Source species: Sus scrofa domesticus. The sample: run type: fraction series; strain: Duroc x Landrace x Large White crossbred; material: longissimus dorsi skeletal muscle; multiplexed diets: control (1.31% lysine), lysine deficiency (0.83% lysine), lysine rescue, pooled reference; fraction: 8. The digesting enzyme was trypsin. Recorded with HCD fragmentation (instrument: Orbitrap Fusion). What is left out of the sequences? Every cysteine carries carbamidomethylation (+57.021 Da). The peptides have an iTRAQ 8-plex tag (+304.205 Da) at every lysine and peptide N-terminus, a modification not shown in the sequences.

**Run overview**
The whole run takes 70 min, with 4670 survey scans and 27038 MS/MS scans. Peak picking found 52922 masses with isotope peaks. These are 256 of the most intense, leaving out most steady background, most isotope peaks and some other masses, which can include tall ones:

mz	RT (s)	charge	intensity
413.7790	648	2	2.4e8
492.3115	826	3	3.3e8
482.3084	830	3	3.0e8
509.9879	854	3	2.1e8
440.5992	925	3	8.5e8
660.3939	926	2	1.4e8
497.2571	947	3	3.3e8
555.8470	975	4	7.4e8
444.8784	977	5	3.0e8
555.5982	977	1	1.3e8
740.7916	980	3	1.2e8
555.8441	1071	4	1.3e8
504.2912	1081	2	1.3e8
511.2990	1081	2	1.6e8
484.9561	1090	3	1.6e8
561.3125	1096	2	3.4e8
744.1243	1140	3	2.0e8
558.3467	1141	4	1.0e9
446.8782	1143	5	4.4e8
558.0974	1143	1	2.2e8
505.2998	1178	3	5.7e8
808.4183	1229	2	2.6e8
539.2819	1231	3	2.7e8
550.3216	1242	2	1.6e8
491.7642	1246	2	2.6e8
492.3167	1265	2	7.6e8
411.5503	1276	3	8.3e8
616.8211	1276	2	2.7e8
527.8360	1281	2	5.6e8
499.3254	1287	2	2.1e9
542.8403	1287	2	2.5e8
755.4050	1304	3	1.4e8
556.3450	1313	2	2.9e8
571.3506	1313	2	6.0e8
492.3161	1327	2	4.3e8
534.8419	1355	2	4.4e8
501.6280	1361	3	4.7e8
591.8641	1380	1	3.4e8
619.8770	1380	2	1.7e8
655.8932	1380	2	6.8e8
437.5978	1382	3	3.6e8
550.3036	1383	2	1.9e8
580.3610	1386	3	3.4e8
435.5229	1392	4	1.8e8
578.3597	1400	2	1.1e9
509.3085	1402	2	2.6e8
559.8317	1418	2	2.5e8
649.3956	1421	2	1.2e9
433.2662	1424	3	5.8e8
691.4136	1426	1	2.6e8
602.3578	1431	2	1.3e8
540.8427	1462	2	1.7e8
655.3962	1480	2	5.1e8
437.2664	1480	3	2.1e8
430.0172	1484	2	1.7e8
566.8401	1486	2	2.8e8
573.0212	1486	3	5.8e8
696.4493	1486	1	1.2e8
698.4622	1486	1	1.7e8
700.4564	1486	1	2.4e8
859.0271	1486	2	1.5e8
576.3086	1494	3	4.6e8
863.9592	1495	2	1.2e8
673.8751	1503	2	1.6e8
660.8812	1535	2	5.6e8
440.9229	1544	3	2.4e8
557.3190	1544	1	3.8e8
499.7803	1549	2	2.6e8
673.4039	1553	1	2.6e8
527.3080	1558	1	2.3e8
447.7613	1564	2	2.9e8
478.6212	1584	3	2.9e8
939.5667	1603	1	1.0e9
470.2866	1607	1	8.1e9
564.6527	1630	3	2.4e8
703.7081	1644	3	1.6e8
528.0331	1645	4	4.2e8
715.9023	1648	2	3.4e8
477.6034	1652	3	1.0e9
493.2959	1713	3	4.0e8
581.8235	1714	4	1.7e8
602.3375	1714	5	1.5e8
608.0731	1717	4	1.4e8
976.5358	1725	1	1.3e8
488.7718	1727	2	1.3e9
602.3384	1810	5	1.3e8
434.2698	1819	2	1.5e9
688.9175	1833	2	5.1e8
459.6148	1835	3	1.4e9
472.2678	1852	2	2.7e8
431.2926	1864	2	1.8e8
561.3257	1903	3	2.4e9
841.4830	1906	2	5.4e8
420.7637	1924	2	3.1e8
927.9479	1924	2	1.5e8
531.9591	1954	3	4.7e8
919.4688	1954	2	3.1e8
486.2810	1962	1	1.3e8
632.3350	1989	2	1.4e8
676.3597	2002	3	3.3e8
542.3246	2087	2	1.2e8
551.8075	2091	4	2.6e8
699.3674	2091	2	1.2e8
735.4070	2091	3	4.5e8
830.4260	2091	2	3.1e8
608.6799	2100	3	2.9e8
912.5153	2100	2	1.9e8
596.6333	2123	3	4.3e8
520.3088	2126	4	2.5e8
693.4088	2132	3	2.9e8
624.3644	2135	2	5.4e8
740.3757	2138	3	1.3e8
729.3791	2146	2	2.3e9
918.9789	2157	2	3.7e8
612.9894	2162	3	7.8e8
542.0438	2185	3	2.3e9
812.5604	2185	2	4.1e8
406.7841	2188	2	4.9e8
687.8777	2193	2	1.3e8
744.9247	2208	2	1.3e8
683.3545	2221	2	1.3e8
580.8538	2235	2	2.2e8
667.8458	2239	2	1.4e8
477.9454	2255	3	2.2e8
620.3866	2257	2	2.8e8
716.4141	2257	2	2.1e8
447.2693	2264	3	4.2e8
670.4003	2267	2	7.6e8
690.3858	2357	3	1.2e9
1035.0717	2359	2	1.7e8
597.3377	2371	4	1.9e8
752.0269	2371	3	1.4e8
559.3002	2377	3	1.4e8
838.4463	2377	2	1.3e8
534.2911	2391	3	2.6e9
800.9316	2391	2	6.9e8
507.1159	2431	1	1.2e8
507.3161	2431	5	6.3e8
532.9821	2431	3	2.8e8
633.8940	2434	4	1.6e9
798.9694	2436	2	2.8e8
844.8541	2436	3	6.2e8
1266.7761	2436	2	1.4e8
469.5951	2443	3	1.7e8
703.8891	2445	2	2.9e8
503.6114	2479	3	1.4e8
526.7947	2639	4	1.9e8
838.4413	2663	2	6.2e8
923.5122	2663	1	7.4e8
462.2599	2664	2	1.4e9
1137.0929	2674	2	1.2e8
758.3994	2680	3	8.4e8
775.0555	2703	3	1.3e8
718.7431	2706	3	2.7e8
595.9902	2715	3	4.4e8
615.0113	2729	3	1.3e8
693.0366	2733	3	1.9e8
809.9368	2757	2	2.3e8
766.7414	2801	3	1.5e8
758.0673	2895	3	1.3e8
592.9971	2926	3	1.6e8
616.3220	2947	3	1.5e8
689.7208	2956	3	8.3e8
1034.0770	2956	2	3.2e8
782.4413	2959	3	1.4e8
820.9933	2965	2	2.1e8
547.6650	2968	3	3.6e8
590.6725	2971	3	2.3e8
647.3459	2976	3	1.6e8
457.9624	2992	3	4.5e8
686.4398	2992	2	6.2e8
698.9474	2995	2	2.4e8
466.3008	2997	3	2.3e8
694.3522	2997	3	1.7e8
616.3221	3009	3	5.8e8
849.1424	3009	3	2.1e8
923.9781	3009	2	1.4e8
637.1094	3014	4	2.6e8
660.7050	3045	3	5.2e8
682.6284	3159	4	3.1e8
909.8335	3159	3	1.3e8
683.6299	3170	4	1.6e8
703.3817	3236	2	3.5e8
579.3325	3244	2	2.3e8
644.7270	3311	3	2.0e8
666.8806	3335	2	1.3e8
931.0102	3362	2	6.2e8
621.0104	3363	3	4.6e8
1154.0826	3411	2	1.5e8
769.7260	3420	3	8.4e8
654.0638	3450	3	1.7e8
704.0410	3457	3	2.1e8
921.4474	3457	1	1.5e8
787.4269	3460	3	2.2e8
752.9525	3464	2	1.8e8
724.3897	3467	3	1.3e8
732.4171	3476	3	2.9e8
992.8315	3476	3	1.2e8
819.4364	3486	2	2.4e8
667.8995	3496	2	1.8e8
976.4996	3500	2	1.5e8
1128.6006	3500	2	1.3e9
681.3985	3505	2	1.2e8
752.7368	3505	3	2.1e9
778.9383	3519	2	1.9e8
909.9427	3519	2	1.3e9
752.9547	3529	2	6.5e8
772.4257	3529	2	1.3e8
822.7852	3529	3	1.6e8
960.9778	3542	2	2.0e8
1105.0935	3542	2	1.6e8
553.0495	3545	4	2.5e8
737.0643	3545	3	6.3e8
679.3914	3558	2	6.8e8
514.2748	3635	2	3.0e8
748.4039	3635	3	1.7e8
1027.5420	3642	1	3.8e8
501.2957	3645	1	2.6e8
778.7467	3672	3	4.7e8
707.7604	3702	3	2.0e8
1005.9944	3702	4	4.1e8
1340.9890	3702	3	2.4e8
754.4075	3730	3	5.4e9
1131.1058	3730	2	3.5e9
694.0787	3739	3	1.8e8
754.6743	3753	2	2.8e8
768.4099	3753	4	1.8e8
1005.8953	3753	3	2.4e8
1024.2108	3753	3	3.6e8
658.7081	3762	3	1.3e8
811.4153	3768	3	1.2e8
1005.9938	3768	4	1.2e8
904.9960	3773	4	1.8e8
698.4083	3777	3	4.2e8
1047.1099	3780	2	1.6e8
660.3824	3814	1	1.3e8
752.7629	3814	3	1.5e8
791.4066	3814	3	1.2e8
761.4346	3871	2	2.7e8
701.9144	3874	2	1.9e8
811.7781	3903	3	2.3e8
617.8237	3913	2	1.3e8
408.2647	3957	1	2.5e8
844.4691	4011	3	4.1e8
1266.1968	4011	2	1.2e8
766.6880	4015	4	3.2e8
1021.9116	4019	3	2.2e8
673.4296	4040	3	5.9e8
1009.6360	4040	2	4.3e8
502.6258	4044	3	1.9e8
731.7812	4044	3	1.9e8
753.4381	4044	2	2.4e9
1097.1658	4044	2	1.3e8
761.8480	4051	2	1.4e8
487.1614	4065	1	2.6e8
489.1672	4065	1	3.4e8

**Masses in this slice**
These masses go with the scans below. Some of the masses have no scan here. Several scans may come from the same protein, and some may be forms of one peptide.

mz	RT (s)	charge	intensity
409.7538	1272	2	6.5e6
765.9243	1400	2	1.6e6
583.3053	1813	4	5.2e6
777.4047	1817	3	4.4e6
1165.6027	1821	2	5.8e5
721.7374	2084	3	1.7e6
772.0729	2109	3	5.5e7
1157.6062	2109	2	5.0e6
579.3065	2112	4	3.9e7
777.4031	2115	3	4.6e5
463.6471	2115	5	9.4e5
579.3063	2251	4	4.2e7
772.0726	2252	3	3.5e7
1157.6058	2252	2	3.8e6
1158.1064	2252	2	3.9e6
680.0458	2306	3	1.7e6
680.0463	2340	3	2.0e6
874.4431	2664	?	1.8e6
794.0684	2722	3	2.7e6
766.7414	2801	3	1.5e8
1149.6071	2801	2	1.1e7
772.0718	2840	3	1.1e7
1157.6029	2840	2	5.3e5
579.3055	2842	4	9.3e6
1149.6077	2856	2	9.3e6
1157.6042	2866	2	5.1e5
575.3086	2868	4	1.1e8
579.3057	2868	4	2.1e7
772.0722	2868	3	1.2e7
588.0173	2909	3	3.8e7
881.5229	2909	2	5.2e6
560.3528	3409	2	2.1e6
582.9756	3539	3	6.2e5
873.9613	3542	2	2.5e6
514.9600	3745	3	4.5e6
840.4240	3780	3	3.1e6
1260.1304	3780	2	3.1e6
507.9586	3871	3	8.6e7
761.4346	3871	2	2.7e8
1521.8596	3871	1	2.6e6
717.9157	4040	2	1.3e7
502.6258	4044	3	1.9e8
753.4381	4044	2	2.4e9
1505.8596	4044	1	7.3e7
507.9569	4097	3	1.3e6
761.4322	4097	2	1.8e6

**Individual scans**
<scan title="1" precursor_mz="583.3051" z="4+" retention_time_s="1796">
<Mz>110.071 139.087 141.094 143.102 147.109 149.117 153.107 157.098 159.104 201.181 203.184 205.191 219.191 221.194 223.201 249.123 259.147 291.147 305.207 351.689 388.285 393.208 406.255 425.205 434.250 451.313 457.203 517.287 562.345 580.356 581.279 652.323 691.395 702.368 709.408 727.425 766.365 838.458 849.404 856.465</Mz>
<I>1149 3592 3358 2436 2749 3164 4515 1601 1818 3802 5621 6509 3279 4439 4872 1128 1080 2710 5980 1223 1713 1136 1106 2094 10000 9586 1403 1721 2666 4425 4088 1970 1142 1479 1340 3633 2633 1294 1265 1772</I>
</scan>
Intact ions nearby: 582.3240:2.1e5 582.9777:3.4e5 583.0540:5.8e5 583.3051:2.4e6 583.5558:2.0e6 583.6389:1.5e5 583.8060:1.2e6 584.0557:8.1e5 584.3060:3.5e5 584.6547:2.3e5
Proposed peptides:
  EM(+15.99)ANM(+15.99)KEEFEK | near certain, 99%
Source protein: Myosin-1 (MYH1, Q9TV61) (or a close relative)
Peak labels: 434.25 = b1, 451.31 = y1, 580.36 = y2, 727.43 = y3, 562.35 = y2-H2O, 766.37 = b4, 652.32 = b3, 856.47 = y4, 517.29 = b2-CH4SO, 702.37 = b4-CH4SO, 709.41 = y6++, 838.46 = y4-H2O, 849.40 = b5-CH4SO, 406.26 = a1

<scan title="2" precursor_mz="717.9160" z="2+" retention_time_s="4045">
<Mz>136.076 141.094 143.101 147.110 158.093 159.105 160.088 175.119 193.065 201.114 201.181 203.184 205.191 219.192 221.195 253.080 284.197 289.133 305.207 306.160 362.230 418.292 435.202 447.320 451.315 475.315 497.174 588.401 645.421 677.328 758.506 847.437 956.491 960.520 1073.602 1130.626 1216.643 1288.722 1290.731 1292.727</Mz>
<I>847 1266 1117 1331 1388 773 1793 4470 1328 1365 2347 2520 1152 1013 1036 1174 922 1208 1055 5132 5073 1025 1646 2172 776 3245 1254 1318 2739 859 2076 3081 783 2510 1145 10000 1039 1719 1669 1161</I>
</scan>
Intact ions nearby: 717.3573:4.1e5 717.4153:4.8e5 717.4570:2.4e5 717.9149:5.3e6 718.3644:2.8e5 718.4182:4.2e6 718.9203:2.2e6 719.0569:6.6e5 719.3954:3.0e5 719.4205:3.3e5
Proposed peptides:
  GLLGLLEEMR | near certain, 99%
Source protein: Myosin-1 (MYH1, Q9TV61) (or a close relative)
Peak labels: 306.16 = y2, 362.23 = b1, 175.12 = y1, 475.32 = b2, 847.44 = y7, 645.42 = b4, 960.52 = y8, 447.32 = a2, 758.51 = b5, 435.20 = y3, 158.09 = y1-NH3, 588.40 = b3, 289.13 = y2-NH3, 1073.60 = y9, 284.20 = int LLG, 677.33 = y5

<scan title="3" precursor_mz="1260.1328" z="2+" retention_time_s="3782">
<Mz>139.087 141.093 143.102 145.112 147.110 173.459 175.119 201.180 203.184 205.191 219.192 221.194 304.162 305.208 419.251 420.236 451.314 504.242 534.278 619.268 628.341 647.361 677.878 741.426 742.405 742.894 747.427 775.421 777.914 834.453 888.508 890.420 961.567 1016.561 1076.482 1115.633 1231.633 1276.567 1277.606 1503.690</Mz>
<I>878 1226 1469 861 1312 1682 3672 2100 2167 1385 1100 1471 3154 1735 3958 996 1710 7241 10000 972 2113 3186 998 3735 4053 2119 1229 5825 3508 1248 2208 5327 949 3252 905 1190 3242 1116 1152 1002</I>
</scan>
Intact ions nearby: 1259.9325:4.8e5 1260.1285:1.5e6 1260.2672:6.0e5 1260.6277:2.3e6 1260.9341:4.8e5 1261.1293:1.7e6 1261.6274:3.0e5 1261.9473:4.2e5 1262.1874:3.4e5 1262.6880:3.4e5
Proposed peptides:
  NDLQLQVQAEADSLADAEER | near certain, 99%
Source protein: Myosin-1 (MYH1, Q9TV61)
Peak labels: 534.28 = b2, 504.24 = y4, 775.42 = b4, 890.42 = y8, 419.25 = b1, 175.12 = y1, 1016.56 = b6, 647.36 = b3, 304.16 = y2, 888.51 = b5, 747.43 = a4, 1115.63 = b7, 1276.57 = y12, 1503.69 = y14, 619.27 = y5, 1076.48 = y10

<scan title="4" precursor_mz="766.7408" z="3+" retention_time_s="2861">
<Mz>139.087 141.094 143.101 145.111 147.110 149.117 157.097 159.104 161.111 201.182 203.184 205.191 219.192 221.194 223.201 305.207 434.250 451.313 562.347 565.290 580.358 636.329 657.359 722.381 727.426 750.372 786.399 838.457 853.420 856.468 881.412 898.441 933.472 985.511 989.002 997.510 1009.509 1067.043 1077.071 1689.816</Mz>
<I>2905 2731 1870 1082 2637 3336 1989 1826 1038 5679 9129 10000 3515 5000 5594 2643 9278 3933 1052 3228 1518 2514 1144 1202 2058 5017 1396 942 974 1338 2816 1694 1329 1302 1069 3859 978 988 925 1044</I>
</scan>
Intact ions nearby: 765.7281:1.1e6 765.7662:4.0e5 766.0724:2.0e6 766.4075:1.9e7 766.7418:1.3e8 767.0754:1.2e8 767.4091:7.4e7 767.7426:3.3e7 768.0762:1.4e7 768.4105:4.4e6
Relative to scan 1, the neutral mass is about 31.99 Da lighter. The peaks in common include that scan's b1, y1, y2, y3 and y4.
Proposed peptides:
  EMANMKEEFEK | near certain, 99%
Source protein: Myosin-1 (MYH1, Q9TV61) (or a close relative)
Peak labels: 434.25 = b1, 750.37 = b4, 451.31 = y1, 565.29 = b2, 881.41 = b5, 636.33 = b3, 727.43 = y3, 580.36 = y2, 786.40 = b8++, 856.47 = y4, 985.51 = y5, 722.38 = a4, 657.36 = b6++, 562.35 = y2-H2O, 853.42 = a5, 838.46 = y4-H2O

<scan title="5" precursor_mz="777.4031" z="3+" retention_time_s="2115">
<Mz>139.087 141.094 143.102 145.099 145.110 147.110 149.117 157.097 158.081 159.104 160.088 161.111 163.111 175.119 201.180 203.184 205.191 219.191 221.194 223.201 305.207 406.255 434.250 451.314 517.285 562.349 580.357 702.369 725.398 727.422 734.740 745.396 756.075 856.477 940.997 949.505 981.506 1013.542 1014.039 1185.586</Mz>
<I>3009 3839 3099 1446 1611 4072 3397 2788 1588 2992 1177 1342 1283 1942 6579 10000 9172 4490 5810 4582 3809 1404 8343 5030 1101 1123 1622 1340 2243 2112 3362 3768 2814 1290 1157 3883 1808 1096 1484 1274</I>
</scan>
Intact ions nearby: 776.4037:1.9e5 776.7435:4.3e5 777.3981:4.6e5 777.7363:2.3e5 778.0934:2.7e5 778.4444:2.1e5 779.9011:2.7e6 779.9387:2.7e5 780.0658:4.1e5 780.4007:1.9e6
Same neutral mass as scan 1, in a different charge state, but 5 min later. The peaks in common include that scan's b1, y1, y2, y3 and y4.
Proposed peptides:
  EM(+15.99)ANM(+15.99)KEEFEK | near certain, 99%
Source protein: Myosin-1 (MYH1, Q9TV61) (or a close relative)
Peak labels: 434.25 = b1, 451.31 = y1, 756.08 = p-CH4SO+++, 727.42 = y3, 580.36 = y2, 406.26 = a1, 702.37 = b4-CH4SO, 856.48 = y4, 562.35 = y2-H2O, 517.29 = b2-CH4SO

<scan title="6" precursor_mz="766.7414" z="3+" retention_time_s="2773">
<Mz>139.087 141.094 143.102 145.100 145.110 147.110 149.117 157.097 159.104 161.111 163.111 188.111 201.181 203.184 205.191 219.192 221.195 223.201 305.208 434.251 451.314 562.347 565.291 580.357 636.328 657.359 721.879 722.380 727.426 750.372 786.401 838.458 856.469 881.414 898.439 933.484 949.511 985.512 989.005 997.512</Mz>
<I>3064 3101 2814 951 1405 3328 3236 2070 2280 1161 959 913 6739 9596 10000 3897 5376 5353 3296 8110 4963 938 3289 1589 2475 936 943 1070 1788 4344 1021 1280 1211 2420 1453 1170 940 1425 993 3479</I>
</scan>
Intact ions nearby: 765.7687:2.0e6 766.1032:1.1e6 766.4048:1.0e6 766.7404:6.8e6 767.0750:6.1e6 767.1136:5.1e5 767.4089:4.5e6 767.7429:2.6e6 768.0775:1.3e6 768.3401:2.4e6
Same precursor as scan 4. The peaks in common include scan 4's b5, b6++, b8++, y1, y2, y3, y4 and y5.
Proposed peptides:
  EMANMKEEFEK | near certain, 99%
Source protein: Myosin-1 (MYH1, Q9TV61) (or a close relative)
Peak labels: 434.25 = b1, 451.31 = y1, 750.37 = b4, 565.29 = b2, 636.33 = b3, 881.41 = b5, 727.43 = y3, 580.36 = y2, 985.51 = y5, 838.46 = y4-H2O, 856.47 = y4, 722.38 = a4, 786.40 = b8++, 721.88 = b7++, 562.35 = y2-H2O, 657.36 = b6++

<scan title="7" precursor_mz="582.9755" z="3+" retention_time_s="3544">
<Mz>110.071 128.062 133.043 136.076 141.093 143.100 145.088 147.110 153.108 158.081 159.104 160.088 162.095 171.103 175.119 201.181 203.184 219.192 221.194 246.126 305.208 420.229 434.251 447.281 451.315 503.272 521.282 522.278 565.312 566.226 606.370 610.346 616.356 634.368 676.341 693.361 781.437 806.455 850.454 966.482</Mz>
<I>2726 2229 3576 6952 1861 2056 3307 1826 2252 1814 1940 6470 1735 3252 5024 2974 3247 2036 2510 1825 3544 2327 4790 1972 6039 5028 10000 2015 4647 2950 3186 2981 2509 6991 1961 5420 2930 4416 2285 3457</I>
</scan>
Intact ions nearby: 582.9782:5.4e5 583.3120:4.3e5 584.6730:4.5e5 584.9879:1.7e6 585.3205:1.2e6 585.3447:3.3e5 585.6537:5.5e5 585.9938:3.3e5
Proposed peptides:
  ESIFCIQYNIR | near certain, 99%
Source protein: Myosin-1 (MYH1, Q9TV61) (or a close relative)
Peak labels: 521.28 = b2, 634.37 = b3, 136.08 = immonium Y, 693.36 = y5, 503.27 = b2-H2O, 175.12 = y1, 434.25 = b1, 565.31 = y4, 806.46 = y6, 133.04 = immonium C(cam), 966.48 = y7, 606.37 = a3, 781.44 = b4, 616.36 = b3-H2O, 676.34 = y5-NH3

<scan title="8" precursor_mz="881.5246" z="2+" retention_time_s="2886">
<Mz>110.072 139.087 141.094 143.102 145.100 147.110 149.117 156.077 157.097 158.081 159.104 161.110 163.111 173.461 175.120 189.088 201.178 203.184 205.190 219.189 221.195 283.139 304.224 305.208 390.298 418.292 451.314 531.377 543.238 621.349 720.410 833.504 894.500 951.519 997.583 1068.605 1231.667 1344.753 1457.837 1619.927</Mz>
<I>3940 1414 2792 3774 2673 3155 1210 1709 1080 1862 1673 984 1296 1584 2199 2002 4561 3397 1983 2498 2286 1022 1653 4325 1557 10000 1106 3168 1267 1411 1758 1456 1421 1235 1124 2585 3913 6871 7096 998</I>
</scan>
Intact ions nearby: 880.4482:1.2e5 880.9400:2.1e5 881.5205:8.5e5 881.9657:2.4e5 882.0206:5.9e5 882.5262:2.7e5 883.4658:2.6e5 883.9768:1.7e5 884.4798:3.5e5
Proposed peptides:
  ILYADFKQR | near certain, 98%
Source protein: Myosin-1 (MYH1, Q9TV61) (or a close relative)
Peak labels: 418.29 = b1, 1344.75 = y8, 1231.67 = y7, 531.38 = b2, 1068.61 = y6, 175.12 = y1, 390.30 = a1

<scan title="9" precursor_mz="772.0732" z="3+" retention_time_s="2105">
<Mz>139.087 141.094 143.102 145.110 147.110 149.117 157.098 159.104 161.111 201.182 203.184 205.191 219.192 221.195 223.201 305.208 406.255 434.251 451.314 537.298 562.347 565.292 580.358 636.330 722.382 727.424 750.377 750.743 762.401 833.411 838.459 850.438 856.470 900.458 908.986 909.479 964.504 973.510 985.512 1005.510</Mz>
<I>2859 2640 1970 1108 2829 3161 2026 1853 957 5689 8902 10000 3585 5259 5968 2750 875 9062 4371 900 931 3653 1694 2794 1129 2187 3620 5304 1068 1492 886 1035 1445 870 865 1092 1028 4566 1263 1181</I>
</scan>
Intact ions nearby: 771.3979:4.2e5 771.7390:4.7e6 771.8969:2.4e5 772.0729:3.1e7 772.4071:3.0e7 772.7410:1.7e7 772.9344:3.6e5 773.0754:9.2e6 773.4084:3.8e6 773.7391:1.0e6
Relative to scan 5, this peptide measures about 15.99 Da lighter. Shared peaks include that scan's b1, y1, y2, y3 and y4.
Proposed peptides:
  EMANM(+15.99)KEEFEK | near certain, 99%
Source protein: Myosin-1 (MYH1, Q9TV61) (or a close relative)
Peak labels: 434.25 = b1, 750.74 = p-CH4SO+++, 451.31 = y1, 565.29 = b2, 750.38 = b4, 636.33 = b3, 727.42 = y3, 580.36 = y2, 833.41 = b5-CH4SO, 856.47 = y4, 985.51 = y5, 722.38 = a4, 562.35 = y2-H2O, 537.30 = a2, 838.46 = y4-H2O, 406.26 = a1

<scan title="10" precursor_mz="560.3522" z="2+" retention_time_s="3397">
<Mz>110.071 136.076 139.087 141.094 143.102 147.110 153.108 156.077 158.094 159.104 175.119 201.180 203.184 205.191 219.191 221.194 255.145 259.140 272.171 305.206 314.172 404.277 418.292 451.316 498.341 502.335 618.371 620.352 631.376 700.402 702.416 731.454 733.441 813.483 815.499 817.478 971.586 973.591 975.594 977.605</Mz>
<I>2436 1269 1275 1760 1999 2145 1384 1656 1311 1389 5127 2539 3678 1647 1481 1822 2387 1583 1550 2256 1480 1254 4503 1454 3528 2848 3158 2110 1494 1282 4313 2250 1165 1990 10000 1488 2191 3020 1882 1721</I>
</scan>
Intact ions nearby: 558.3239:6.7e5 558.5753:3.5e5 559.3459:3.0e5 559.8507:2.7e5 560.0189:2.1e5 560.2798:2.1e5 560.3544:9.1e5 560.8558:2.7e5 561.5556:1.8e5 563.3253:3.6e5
Proposed peptides:
  LAQ(+0.98)LITR | toss-up, 50%
  LAQ(+0.98)IITR | toss-up, 50%
Source protein: Myosin-1 (MYH1, Q9TV61) (or a close relative)
Peak labels (first sequence): 175.12 = y1, 418.29 = b1, 702.42 = y6, 618.37 = b3, 502.34 = y4, 731.45 = b4, 259.14 = y2-NH3, 631.38 = y5, 314.17 = int AQ(+0.98)L, 158.09 = y1-NH3

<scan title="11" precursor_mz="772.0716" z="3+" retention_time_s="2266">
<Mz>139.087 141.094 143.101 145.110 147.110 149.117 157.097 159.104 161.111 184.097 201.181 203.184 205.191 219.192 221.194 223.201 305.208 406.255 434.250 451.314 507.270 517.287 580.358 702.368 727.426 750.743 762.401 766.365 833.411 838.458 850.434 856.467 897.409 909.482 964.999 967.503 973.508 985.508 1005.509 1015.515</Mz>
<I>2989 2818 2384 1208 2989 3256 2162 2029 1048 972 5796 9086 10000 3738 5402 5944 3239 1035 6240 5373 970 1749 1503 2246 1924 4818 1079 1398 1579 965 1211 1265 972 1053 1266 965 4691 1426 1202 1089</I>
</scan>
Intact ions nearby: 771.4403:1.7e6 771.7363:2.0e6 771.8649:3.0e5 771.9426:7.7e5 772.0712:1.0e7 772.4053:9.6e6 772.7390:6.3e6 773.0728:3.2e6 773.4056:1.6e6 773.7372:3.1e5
Same precursor as scan 9, but 3 min later. A modification may sit on another residue here, which would move the fragments between the two sites. Recurring here: scan 9's b1, y1, y2, y3, y4 and y5.
Proposed peptides:
  EM(+15.99)ANMKEEFEK | near certain, 98%
Source protein: Myosin-1 (MYH1, Q9TV61) (or a close relative)
Peak labels: 434.25 = b1, 451.31 = y1, 750.74 = p-CH4SO+++, 702.37 = b4-CH4SO, 727.43 = y3, 517.29 = b2-CH4SO, 833.41 = b5-CH4SO, 580.36 = y2, 985.51 = y5, 766.37 = b4, 856.47 = y4, 406.26 = a1, 897.41 = b5, 838.46 = y4-H2O, 967.50 = y5-H2O

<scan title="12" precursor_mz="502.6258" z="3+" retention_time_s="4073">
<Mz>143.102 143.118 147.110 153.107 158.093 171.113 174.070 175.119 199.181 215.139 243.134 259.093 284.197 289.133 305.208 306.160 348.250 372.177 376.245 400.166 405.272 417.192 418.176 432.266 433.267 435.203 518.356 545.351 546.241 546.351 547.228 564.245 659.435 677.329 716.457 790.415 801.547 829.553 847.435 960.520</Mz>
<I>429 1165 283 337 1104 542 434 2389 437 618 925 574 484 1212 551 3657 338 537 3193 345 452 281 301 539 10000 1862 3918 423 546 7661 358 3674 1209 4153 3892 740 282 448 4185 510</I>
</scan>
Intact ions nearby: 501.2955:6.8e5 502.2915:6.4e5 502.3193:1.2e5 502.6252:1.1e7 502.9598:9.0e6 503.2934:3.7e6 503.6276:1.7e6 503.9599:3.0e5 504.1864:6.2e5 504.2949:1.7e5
Relative to scan 2, this peptide measures about 71.04 Da heavier. Recurring here: scan 2's y1, y2, y3, y5, y7 and y8. Shifted by that mass: scan 2's b1 to 433.27 (b2 here), b2 to 546.35 (b3 here), b3 to 659.44 (b4 here), b4 to 716.46 (b5 here), b5 to 829.55 (b6 here).
Proposed peptides:
  AGLLGLLEEMR | near certain, 99%
Source protein: Myosin-1 (MYH1, Q9TV61) (or a close relative)
Peak labels: 433.27 = b2, 546.35 = b3, 847.44 = y7, 677.33 = y5, 518.36 = a3, 716.46 = b5, 564.25 = y4, 306.16 = y2, 175.12 = y1, 435.20 = y3, 289.13 = y2-NH3, 659.44 = b4, 143.12 = int GL-CO, 158.09 = y1-NH3, 243.13 = int LE, 790.42 = y6, 215.14 = int LE-CO, 259.09 = int EE, 171.11 = int GL, 372.18 = int LEE, 960.52 = y8, 284.20 = int GLL, 405.27 = a2, 829.55 = b6, 418.18 = y3-NH3, 801.55 = a6, 417.19 = y3-H2O

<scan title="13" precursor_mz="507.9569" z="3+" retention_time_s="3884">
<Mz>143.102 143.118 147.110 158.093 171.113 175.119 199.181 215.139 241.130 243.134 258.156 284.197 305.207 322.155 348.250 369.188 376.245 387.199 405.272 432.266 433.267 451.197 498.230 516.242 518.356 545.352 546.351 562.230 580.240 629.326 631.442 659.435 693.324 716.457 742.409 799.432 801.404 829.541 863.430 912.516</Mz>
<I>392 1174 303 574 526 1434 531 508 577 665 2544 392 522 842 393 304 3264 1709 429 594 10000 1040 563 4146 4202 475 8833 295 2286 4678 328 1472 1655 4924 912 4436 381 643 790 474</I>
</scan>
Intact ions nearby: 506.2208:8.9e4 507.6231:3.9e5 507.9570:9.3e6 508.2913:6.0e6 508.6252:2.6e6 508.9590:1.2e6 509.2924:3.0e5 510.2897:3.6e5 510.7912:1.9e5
Compared with scan 12, the neutral mass is about 15.99 Da heavier. Recurring here: that scan's b2, b3, b4, b5, b6 and y1. Moved by the same mass: that scan's y2 to 322.16, y3 to 451.20, y4 to 580.24, y5 to 693.32, y7 to 863.43.
Proposed peptides:
  AGLLGLLEEM(+15.99)R | near certain, 99%
Source protein: Myosin-1 (MYH1, Q9TV61) (or a close relative)
Peak labels: 433.27 = b2, 546.35 = b3, 716.46 = b5, 629.33 = y5-CH4SO, 799.43 = y7-CH4SO, 518.36 = a3, 516.24 = y4-CH4SO, 376.25 = b1, 258.16 = y2-CH4SO, 580.24 = y4, 387.20 = y3-CH4SO, 693.32 = y5, 659.44 = b4, 175.12 = y1, 143.12 = int GL-CO, 451.20 = y3, 742.41 = y6-CH4SO, 322.16 = y2, 863.43 = y7, 243.13 = int LE, 829.54 = b6, 158.09 = y1-NH3, 171.11 = int GL, 215.14 = int LE-CO, 912.52 = y8-CH4SO, 405.27 = a2, 348.25 = a1, 284.20 = int GLL, 631.44 = a4, 562.23 = y4-H2O

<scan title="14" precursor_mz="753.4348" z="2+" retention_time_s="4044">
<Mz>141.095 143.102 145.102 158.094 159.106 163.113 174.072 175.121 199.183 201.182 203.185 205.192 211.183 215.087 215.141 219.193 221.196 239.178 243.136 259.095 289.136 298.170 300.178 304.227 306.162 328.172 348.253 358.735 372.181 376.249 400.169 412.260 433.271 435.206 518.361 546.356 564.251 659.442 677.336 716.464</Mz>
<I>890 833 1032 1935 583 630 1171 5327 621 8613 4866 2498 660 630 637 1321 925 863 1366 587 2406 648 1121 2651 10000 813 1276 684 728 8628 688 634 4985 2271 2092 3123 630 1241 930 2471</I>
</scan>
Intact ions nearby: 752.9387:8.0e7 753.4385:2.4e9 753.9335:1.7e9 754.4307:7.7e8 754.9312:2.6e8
The same neutral mass as scan 12, at another charge and at about the same time. The peaks in common include scan 12's b3, b4, b5, y1, y2, y3, y4 and y5.
Proposed peptides:
  AGLLGLLEEMR | near certain, 99%
Source protein: Myosin-1 (MYH1, Q9TV61) (or a close relative)
Peak labels: 306.16 = y2, 376.25 = b1, 175.12 = y1, 433.27 = b2, 546.36 = b3, 716.46 = b5, 289.14 = y2-NH3, 435.21 = y3, 518.36 = a3, 158.09 = y1-NH3, 243.14 = int LE, 348.25 = a1, 659.44 = b4, 677.34 = y5, 372.18 = int LEE, 215.14 = int LE-CO, 564.25 = y4, 259.10 = int EE

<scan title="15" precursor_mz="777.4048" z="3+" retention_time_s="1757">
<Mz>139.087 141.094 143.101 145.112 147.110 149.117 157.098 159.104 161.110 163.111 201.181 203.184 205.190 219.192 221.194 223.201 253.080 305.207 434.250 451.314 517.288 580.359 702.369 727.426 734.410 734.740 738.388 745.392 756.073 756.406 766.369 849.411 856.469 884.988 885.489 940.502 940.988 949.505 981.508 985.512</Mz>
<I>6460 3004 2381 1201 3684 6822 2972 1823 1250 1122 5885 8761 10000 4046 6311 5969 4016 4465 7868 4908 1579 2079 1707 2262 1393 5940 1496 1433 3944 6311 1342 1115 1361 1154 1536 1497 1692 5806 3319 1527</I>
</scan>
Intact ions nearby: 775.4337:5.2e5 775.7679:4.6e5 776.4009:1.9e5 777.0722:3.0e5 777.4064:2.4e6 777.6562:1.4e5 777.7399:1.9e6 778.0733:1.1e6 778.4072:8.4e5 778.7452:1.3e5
The same neutral mass as scan 1, in a different charge state. The peaks in common include scan 1's b1, b4, y1, y2, y3 and y4.
Proposed peptides:
  EM(+15.99)ANM(+15.99)KEEFEK | near certain, 99%
Source protein: Myosin-1 (MYH1, Q9TV61) (or a close relative)
Peak labels: 434.25 = b1, 756.41 = p-CH4SO+++ iso1, 451.31 = y1, 756.07 = p-CH4SO+++, 727.43 = y3, 580.36 = y2, 702.37 = b4-CH4SO, 517.29 = b2-CH4SO, 985.51 = y5, 856.47 = y4, 766.37 = b4, 849.41 = b5-CH4SO

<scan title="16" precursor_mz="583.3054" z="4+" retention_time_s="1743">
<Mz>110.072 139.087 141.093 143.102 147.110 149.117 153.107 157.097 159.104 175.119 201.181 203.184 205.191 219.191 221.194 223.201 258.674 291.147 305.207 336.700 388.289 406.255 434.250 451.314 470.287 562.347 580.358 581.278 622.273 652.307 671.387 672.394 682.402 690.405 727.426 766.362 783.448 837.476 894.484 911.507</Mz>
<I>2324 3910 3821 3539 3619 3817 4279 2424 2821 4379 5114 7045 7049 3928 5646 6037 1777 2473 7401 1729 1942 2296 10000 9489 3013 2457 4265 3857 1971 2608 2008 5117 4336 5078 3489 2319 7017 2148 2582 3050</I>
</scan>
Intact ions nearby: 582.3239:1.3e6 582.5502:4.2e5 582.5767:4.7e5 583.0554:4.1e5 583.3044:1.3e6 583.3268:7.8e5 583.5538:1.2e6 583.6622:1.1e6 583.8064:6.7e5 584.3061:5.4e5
Same neutral mass as scan 15, in a different charge state and at about the same time. Recurring here: scan 15's b1, b4, y1, y2 and y3.
Proposed peptides:
  EM(+15.99)ANM(+15.99)KEEFEK | near certain, 99%
Source protein: Myosin-1 (MYH1, Q9TV61) (or a close relative)
Peak labels: 434.25 = b1, 451.31 = y1, 305.21 = tag ion, 580.36 = y2, 581.28 = b2, 727.43 = y3, 562.35 = y2-H2O, 766.36 = b4, 406.26 = a1

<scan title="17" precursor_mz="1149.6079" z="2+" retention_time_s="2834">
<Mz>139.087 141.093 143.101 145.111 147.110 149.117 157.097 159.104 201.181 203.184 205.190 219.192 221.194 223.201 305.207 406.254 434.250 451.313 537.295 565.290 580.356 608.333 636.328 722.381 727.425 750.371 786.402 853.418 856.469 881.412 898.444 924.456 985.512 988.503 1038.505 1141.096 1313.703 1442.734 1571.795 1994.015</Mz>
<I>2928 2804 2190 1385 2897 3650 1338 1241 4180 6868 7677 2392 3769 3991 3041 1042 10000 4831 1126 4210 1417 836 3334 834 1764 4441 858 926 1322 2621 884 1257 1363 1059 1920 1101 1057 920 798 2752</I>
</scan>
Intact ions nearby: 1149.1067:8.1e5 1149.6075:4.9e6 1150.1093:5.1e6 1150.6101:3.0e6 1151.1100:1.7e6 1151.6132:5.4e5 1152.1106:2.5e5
The same neutral mass as scan 4, at another charge and at about the same time. Shared peaks include that scan's b4, b5, b8++, y1, y2, y3, y4 and y5.
Proposed peptides:
  EMANMKEEFEK | near certain, 99%
Source protein: Myosin-1 (MYH1, Q9TV61) (or a close relative)
Peak labels: 434.25 = b1, 451.31 = y1, 750.37 = b4, 565.29 = b2, 636.33 = b3, 881.41 = b5, 727.43 = y3, 580.36 = y2, 985.51 = y5, 856.47 = y4, 924.46 = b10++, 537.30 = a2, 1141.10 = p-NH3++, 1313.70 = b6, 406.25 = a1, 853.42 = a5, 1442.73 = b7, 786.40 = b8++, 608.33 = a3, 722.38 = a4, 1571.80 = b8

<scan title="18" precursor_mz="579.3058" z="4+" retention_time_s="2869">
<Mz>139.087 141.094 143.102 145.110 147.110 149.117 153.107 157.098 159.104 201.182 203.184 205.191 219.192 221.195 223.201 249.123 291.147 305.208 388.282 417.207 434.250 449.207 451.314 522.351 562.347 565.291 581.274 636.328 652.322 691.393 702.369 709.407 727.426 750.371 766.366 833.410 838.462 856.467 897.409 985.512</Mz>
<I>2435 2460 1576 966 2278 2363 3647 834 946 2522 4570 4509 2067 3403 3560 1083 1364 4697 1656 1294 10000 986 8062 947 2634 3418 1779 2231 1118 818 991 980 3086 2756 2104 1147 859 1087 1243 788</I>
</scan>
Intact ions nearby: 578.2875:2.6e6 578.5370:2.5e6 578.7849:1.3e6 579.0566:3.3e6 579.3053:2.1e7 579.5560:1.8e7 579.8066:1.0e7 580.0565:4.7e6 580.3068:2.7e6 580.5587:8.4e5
The same neutral mass as scan 11, in a different charge state, but 10 min later. A modification may sit on another residue here, which would move the fragments between the two sites. Recurring here: scan 11's b1, b5, y1, y3, y4 and y5.
Proposed peptides:
  EMANM(+15.99)KEEFEK | very likely, 90%
  EM(+15.99)ANMKEEFEK | long shot, 10%
Source protein: Myosin-1 (MYH1, Q9TV61) (or a close relative)
Peak labels (first sequence): 434.25 = b1, 451.31 = y1, 565.29 = b2, 727.43 = y3, 750.37 = b4, 562.35 = y2-H2O, 636.33 = b3, 897.41 = b5, 833.41 = b5-CH4SO, 856.47 = y4, 709.41 = y6++, 838.46 = y4-H2O, 691.39 = int KEE, 985.51 = y5

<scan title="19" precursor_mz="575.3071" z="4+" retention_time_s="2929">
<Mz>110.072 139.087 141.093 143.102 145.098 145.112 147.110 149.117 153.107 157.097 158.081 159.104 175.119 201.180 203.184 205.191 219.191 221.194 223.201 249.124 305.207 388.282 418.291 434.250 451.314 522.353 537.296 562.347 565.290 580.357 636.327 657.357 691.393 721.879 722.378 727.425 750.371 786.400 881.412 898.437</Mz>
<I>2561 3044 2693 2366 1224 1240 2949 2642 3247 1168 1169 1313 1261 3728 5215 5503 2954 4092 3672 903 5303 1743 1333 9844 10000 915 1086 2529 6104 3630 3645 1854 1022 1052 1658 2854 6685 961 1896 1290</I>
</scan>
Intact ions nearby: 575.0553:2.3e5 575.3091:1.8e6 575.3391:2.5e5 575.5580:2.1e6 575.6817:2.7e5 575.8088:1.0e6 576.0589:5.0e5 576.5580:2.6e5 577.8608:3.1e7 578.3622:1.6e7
The same neutral mass as scan 4, in a different charge state. Shared peaks include scan 4's b3, b4, b5, b6++, b8++, y1, y2 and y3.
Proposed peptides:
  EMANMKEEFEK | near certain, 99%
Source protein: Myosin-1 (MYH1, Q9TV61) (or a close relative)
Peak labels: 451.31 = y1, 434.25 = b1, 750.37 = b4, 565.29 = b2, 636.33 = b3, 580.36 = y2, 727.43 = y3, 562.35 = y2-H2O, 881.41 = b5, 657.36 = b6++, 722.38 = a4, 537.30 = a2, 721.88 = b7++, 786.40 = b8++

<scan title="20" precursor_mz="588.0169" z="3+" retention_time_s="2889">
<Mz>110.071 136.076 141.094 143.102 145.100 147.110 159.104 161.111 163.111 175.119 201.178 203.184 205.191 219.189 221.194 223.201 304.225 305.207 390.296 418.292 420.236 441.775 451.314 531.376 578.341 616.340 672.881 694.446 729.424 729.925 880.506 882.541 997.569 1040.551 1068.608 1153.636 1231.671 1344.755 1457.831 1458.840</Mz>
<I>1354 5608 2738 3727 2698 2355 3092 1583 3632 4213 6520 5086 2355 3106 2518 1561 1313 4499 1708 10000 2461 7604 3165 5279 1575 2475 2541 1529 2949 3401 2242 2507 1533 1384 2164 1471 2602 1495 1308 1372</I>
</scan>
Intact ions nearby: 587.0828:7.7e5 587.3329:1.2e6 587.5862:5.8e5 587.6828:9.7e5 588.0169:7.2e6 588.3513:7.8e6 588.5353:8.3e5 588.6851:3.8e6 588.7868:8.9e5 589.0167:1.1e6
The same neutral mass as scan 8, in a different charge state and at about the same time. Shared peaks include scan 8's b1, b2, y1, y6, y7 and y8.
Proposed peptides:
  ILYADFKQR | near certain, 99%
Source protein: Myosin-1 (MYH1, Q9TV61) (or a close relative)
Peak labels: 418.29 = b1, 441.78 = y4++, 136.08 = immonium Y, 531.38 = b2, 175.12 = y1, 1231.67 = y7, 672.88 = y8++, 882.54 = y4, 616.34 = y7++, 880.51 = b5, 1068.61 = y6, 390.30 = a1, 997.57 = y5, 694.45 = b3, 1344.76 = y8

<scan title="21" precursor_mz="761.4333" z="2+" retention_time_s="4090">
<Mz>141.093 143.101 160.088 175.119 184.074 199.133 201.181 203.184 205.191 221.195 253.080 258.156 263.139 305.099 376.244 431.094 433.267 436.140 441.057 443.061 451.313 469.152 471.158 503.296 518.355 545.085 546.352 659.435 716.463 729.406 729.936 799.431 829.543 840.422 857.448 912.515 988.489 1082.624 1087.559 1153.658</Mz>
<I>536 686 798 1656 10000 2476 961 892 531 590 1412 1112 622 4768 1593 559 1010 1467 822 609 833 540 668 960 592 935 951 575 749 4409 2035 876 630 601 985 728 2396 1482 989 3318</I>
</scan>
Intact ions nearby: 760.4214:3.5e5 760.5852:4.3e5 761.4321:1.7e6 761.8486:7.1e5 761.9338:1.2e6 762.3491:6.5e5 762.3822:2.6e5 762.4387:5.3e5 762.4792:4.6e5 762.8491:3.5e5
The same neutral mass as scan 13, at another charge, but 3 min later. Recurring here: scan 13's b1, b2, b3, b4, b5, b6 and y1.
Proposed peptides:
  AGLLGLLEEM(+15.99)R | very likely, 90%
Source protein: Myosin-1 (MYH1, Q9TV61) (or a close relative)
Peak labels: 175.12 = y1, 376.24 = b1, 258.16 = y2-CH4SO, 433.27 = b2, 546.35 = b3, 799.43 = y7-CH4SO, 716.46 = b5, 912.52 = y8-CH4SO, 829.54 = b6, 518.36 = a3, 659.44 = b4

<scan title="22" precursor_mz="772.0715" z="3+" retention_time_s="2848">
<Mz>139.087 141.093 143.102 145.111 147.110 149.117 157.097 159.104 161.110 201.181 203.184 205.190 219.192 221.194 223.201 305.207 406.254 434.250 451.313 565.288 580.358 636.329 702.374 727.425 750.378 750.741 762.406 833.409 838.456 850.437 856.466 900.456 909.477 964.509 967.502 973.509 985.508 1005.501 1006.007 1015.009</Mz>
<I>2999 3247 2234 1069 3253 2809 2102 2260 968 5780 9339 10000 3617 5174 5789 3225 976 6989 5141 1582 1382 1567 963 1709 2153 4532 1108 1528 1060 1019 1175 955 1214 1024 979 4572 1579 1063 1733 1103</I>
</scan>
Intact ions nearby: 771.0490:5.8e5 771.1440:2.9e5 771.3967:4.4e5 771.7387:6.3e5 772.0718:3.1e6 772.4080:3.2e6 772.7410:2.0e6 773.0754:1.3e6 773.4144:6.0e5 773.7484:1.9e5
The same precursor as scan 11, but 10 min later. A modification may sit on another residue here, which would move the fragments between the two sites. Recurring here: that scan's b1, y1, y2, y3, y4 and y5.
Proposed peptides:
  EMANM(+15.99)KEEFEK | near certain, 99%
Source protein: Myosin-1 (MYH1, Q9TV61) (or a close relative)
Peak labels: 434.25 = b1, 451.31 = y1, 750.74 = p-CH4SO+++, 750.38 = b4, 727.43 = y3, 565.29 = b2, 985.51 = y5, 636.33 = b3, 833.41 = b5-CH4SO, 580.36 = y2, 856.47 = y4, 838.46 = y4-H2O, 967.50 = y5-H2O, 406.25 = a1

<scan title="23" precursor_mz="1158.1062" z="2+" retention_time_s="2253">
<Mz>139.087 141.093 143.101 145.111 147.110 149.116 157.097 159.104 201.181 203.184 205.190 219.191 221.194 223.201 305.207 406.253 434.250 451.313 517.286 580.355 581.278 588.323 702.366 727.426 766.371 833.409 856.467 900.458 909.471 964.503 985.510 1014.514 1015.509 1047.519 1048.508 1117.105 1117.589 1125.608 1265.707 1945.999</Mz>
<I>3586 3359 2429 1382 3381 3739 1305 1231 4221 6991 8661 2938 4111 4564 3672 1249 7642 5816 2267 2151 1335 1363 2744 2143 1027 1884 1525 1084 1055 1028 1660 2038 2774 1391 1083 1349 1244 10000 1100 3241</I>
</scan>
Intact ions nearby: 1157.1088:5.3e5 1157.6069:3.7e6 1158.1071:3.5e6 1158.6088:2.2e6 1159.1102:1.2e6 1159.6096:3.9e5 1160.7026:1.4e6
Proposed peptides:
  EM(+15.99)ANMKEEFEK with an M+1 precursor | near certain, 98%
Source protein: Myosin-1 (MYH1, Q9TV61) (or a close relative)
Peak labels: 1125.61 = p-CH4SO++, 434.25 = b1, 451.31 = y1, 702.37 = b4-CH4SO, 517.29 = b2-CH4SO, 580.36 = y2, 727.43 = y3, 833.41 = b5-CH4SO, 985.51 = y5, 856.47 = y4, 588.32 = b3-CH4SO, 581.28 = b2, 406.25 = a1, 1265.71 = b6-CH4SO, 766.37 = b4

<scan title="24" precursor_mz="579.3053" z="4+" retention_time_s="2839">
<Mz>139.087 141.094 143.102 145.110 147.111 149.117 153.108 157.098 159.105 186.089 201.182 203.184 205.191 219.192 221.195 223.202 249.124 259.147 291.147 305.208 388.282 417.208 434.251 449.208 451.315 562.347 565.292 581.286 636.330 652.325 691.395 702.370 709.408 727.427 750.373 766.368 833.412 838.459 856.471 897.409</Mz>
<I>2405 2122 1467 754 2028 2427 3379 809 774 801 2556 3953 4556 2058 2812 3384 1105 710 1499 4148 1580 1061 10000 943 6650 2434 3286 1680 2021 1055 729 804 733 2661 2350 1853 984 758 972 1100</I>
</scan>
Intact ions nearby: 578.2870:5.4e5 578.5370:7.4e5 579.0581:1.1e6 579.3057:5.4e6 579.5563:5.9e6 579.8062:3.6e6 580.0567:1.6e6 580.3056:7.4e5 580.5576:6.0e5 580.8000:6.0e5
Same neutral mass as scan 22, in a different charge state and at about the same time. A modification may sit on another residue here, which would move the fragments between the two sites. The peaks in common include scan 22's b1, y1, y3 and y4.
Proposed peptides:
  EM(+15.99)ANMKEEFEK | toss-up, 50%
  EMANM(+15.99)KEEFEK | toss-up, 50%
Source protein: Myosin-1 (MYH1, Q9TV61) (or a close relative)
Peak labels (first sequence): 434.25 = b1, 451.32 = y1, 727.43 = y3, 562.35 = y2-H2O, 766.37 = b4, 581.29 = b2, 897.41 = b5, 652.33 = b3, 833.41 = b5-CH4SO, 856.47 = y4, 702.37 = b4-CH4SO, 838.46 = y4-H2O, 709.41 = y6++

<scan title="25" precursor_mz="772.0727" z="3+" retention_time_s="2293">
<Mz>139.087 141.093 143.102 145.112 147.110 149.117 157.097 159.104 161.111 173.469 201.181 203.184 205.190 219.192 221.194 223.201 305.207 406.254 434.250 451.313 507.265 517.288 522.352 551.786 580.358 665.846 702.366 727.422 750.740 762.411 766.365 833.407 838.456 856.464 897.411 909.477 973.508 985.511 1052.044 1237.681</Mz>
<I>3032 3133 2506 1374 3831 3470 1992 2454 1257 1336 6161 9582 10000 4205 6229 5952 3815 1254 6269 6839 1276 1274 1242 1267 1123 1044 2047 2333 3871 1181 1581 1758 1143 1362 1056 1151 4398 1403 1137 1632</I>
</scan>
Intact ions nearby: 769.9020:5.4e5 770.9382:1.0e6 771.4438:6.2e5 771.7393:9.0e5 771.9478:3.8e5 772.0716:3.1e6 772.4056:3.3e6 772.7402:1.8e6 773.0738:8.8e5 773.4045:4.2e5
The same precursor as scan 9, but 3 min later. A modification may sit on another residue here, which would move the fragments between the two sites. The peaks in common include scan 9's b1, y1, y2, y3, y4 and y5.
Proposed peptides:
  EM(+15.99)ANMKEEFEK | near certain, 98%
Source protein: Myosin-1 (MYH1, Q9TV61) (or a close relative)
Peak labels: 451.31 = y1, 434.25 = b1, 750.74 = p-CH4SO+++, 727.42 = y3, 702.37 = b4-CH4SO, 833.41 = b5-CH4SO, 766.37 = b4, 985.51 = y5, 856.46 = y4, 517.29 = b2-CH4SO, 406.25 = a1, 838.46 = y4-H2O, 580.36 = y2, 897.41 = b5

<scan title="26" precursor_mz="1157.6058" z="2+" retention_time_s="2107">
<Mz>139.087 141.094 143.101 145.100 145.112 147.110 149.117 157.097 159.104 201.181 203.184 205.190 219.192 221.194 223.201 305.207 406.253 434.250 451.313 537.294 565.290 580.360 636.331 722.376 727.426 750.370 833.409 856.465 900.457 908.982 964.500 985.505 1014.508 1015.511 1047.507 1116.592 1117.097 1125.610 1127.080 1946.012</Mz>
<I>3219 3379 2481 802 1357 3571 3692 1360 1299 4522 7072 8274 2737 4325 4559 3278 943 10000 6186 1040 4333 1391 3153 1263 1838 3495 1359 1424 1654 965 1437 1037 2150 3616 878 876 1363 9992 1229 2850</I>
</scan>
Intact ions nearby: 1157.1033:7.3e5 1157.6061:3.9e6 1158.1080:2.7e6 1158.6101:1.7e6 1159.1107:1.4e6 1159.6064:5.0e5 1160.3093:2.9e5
Same neutral mass as scan 9, at another charge and at about the same time. Shared peaks include that scan's b2, b3, b4, y1, y2, y3, y4 and y5.
Proposed peptides:
  EMANM(+15.99)KEEFEK | near certain, 99%
Source protein: Myosin-1 (MYH1, Q9TV61) (or a close relative)
Peak labels: 434.25 = b1, 1125.61 = p-CH4SO++, 451.31 = y1, 565.29 = b2, 750.37 = b4, 636.33 = b3, 727.43 = y3, 856.47 = y4, 580.36 = y2, 833.41 = b5-CH4SO, 722.38 = a4, 537.29 = a2, 985.51 = y5, 406.25 = a1

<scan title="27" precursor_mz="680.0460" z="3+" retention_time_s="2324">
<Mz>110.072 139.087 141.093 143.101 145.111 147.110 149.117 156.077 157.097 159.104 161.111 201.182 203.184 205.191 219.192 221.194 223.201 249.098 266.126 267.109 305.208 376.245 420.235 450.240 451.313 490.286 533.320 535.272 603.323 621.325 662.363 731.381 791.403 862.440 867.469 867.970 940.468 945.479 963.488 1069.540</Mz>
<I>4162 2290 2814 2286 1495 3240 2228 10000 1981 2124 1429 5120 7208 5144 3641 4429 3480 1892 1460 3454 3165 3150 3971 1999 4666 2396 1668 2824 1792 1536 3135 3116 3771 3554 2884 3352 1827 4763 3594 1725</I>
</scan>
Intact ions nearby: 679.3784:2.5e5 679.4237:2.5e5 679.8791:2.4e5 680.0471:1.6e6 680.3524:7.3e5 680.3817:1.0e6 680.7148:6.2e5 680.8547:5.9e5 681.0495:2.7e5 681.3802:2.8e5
Proposed peptides:
  ANMKEEFEK | long shot, 25%
Source protein: Myosin-1 (MYH1, Q9TV61) (or a close relative), if the peptide is right
Peak labels: 451.31 = y1, 376.25 = b1, 490.29 = b2, 603.32 = b3-H2O, 621.33 = b3

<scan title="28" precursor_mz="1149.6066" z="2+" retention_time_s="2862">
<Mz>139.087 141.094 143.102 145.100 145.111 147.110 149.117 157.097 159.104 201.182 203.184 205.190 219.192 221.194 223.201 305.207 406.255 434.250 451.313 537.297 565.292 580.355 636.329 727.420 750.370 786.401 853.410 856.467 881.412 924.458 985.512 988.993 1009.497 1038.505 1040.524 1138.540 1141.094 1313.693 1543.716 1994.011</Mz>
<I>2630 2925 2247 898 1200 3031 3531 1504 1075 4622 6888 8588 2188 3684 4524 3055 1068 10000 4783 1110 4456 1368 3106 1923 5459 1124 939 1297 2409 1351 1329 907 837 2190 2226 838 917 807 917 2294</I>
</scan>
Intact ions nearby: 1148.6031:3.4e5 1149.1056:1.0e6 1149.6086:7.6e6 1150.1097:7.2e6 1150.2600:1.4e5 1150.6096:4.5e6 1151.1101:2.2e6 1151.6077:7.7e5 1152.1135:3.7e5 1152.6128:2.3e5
Same neutral mass as scan 19, in a different charge state. Shared peaks include that scan's b2, b3, b4, b5, b8++, y1, y2 and y3.
Proposed peptides:
  EMANMKEEFEK | near certain, 99%
Source protein: Myosin-1 (MYH1, Q9TV61) (or a close relative)
Peak labels: 434.25 = b1, 750.37 = b4, 451.31 = y1, 565.29 = b2, 636.33 = b3, 881.41 = b5, 727.42 = y3, 580.36 = y2, 924.46 = b10++, 985.51 = y5, 856.47 = y4, 786.40 = b8++, 537.30 = a2, 406.26 = a1, 853.41 = a5, 1141.09 = p-NH3++, 1313.69 = b6

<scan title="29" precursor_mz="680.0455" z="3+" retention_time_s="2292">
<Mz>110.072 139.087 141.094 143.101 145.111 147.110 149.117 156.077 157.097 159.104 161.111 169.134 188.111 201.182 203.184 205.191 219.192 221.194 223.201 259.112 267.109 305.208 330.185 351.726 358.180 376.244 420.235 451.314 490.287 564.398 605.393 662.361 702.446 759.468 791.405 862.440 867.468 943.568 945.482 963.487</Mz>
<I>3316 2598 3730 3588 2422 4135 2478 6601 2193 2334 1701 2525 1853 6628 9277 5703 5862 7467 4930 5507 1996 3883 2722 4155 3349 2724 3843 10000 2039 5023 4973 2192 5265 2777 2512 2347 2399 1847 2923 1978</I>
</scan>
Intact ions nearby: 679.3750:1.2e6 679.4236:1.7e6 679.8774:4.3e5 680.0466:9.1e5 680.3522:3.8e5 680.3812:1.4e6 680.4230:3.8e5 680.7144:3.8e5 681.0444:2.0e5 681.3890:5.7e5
Proposed peptides: none found

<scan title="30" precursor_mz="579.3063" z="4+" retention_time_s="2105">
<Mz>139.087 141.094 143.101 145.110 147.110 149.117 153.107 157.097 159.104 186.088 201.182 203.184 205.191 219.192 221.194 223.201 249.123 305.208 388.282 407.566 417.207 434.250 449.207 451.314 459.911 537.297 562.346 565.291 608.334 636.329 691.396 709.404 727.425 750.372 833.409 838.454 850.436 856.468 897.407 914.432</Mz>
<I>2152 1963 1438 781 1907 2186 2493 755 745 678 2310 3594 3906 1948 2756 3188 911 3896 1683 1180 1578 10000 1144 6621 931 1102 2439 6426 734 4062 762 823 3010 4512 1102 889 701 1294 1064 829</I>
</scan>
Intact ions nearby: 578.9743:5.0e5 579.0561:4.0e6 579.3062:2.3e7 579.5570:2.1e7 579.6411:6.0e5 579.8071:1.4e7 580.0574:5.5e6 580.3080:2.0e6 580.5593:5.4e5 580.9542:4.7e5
Same neutral mass as scan 25, in a different charge state, but 3 min earlier. A modification may sit on another residue here, which would move the fragments between the two sites. Shared peaks include that scan's b1, b5, y1, y3 and y4.
Proposed peptides:
  EMANM(+15.99)KEEFEK | near certain, 99%
Source protein: Myosin-1 (MYH1, Q9TV61) (or a close relative)
Peak labels: 434.25 = b1, 451.31 = y1, 565.29 = b2, 750.37 = b4, 636.33 = b3, 727.43 = y3, 562.35 = y2-H2O, 856.47 = y4, 537.30 = a2, 833.41 = b5-CH4SO, 897.41 = b5, 838.45 = y4-H2O, 709.40 = y6++, 608.33 = a3, 186.09 = int AN

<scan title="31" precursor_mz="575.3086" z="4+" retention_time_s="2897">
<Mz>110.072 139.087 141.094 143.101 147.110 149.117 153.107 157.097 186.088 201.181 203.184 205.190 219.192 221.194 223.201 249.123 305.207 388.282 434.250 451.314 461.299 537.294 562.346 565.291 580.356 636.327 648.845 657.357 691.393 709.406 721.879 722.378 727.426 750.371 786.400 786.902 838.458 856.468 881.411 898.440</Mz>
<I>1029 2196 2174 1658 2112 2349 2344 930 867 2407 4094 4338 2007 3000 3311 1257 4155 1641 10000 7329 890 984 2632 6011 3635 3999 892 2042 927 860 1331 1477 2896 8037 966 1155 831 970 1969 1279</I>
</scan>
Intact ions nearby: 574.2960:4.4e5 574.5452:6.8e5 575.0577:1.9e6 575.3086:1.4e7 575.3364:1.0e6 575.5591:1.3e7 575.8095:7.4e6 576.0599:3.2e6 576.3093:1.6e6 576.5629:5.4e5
The same neutral mass as scan 6, at another charge, but 2 min later. Recurring here: scan 6's b5, b6++, b7++, b8++, y1, y2, y3 and y4.
Proposed peptides:
  EMANMKEEFEK | near certain, 99%
Source protein: Myosin-1 (MYH1, Q9TV61) (or a close relative)
Peak labels: 434.25 = b1, 750.37 = b4, 451.31 = y1, 565.29 = b2, 636.33 = b3, 580.36 = y2, 727.43 = y3, 562.35 = y2-H2O, 657.36 = b6++, 881.41 = b5, 722.38 = a4, 721.88 = b7++, 786.90 = b8++ iso1, 537.29 = a2, 856.47 = y4, 786.40 = b8++, 691.39 = int KEE, 648.85 = b6-NH3++, 186.09 = int AN, 709.41 = y6++, 838.46 = y4-H2O

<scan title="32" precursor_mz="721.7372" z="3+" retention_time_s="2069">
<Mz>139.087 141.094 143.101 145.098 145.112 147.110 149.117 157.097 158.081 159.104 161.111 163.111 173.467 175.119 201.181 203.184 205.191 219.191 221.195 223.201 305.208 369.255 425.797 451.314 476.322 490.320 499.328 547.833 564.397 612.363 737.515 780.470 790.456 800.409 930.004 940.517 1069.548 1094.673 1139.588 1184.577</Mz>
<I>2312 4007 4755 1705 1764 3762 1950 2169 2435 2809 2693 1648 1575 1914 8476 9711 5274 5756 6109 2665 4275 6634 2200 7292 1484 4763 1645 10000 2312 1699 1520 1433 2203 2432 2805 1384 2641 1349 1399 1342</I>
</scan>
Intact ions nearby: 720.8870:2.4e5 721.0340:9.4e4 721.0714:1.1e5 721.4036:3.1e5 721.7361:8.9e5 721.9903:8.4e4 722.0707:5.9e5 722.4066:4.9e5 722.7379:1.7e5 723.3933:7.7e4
Proposed peptides:
  KLEDECSELK | near certain, 99%
Source protein: Myosin-1 (MYH1, Q9TV61) (or a close relative)
Peak labels: 547.83 = b4++, 451.31 = y1, 369.26 = b1++, 490.32 = b3++, 1069.55 = y6, 800.41 = b8++, 564.40 = y2, 425.80 = b2++, 612.36 = b5++, 737.52 = b1, 780.47 = y4, 940.52 = y5, 1094.67 = b4, 1184.58 = y7

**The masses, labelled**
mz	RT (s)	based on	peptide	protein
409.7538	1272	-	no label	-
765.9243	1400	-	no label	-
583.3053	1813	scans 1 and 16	EM(+15.99)ANM(+15.99)KEEFEK	MYH1 (or a close relative)
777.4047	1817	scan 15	EM(+15.99)ANM(+15.99)KEEFEK	MYH1 (or a close relative)
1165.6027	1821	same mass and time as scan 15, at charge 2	EM(+15.99)ANM(+15.99)KEEFEK	MYH1 (or a close relative)
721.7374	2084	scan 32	KLEDECSELK	MYH1 (or a close relative)
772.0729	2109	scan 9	EMANM(+15.99)KEEFEK	MYH1 (or a close relative)
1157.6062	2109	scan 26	EMANM(+15.99)KEEFEK	MYH1 (or a close relative)
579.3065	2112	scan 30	EMANM(+15.99)KEEFEK	MYH1 (or a close relative)
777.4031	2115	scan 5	EM(+15.99)ANM(+15.99)KEEFEK	MYH1 (or a close relative)
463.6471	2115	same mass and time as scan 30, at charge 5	EMANM(+15.99)KEEFEK	MYH1 (or a close relative)
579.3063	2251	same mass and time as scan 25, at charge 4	EM(+15.99)ANMKEEFEK	MYH1 (or a close relative)
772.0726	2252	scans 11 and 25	EM(+15.99)ANMKEEFEK	MYH1 (or a close relative)
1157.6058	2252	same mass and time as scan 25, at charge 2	EM(+15.99)ANMKEEFEK	MYH1 (or a close relative)
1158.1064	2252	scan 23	EM(+15.99)ANMKEEFEK with an M+1 precursor	MYH1 (or a close relative)
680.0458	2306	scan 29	no label	-
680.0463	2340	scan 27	ANMKEEFEK (only a guess)	MYH1 (or a close relative), if the peptide is right
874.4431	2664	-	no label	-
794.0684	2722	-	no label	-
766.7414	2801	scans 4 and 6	EMANMKEEFEK	MYH1 (or a close relative)
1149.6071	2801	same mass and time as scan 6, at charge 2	EMANMKEEFEK	MYH1 (or a close relative)
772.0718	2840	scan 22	EMANM(+15.99)KEEFEK	MYH1 (or a close relative)
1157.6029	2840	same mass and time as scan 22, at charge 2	EMANM(+15.99)KEEFEK	MYH1 (or a close relative)
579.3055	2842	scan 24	EM(+15.99)ANMKEEFEK (site uncertain)	MYH1 (or a close relative)
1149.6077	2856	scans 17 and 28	EMANMKEEFEK	MYH1 (or a close relative)
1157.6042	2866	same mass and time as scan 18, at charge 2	EMANM(+15.99)KEEFEK (site uncertain)	MYH1 (or a close relative)
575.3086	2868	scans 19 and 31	EMANMKEEFEK	MYH1 (or a close relative)
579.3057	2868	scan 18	EMANM(+15.99)KEEFEK (site uncertain)	MYH1 (or a close relative)
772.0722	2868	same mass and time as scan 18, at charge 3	EMANM(+15.99)KEEFEK (site uncertain)	MYH1 (or a close relative)
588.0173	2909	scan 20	ILYADFKQR	MYH1 (or a close relative)
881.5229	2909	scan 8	ILYADFKQR	MYH1 (or a close relative)
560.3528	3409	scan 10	LAQ(+0.98)LITR (I or L uncertain)	MYH1 (or a close relative)
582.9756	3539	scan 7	ESIFCIQYNIR	MYH1 (or a close relative)
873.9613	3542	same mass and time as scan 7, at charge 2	ESIFCIQYNIR	MYH1 (or a close relative)
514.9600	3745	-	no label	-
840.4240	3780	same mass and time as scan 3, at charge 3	NDLQLQVQAEADSLADAEER	MYH1
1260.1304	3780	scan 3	NDLQLQVQAEADSLADAEER	MYH1
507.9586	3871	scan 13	AGLLGLLEEM(+15.99)R	MYH1 (or a close relative)
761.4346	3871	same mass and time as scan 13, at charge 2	AGLLGLLEEM(+15.99)R	MYH1 (or a close relative)
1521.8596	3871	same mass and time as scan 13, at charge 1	AGLLGLLEEM(+15.99)R	MYH1 (or a close relative)
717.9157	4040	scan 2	GLLGLLEEMR	MYH1 (or a close relative)
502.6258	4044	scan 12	AGLLGLLEEMR	MYH1 (or a close relative)
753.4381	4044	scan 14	AGLLGLLEEMR	MYH1 (or a close relative)
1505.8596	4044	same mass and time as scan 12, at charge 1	AGLLGLLEEMR	MYH1 (or a close relative)
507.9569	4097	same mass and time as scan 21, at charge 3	AGLLGLLEEM(+15.99)R	MYH1 (or a close relative)
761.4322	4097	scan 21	AGLLGLLEEM(+15.99)R	MYH1 (or a close relative)

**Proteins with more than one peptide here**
- Scans 1, 2, 3, 4, 5, 6, 7, 8, 9, 10, 11, 12, 13, 14, 15, 16, 17, 18, 19, 20, 21, 22, 23, 24, 25, 26, 28, 30, 31 and 32: 8 peptides of Myosin-1 (MYH1, Q9TV61). These scans cover residues 717-725, 771-781, 785-791, 813-823, 852-862, 889-908 and 946-955 of its 1939 residues. 7 of the peptides could also come from a close relative. Scan 27 may belong here too.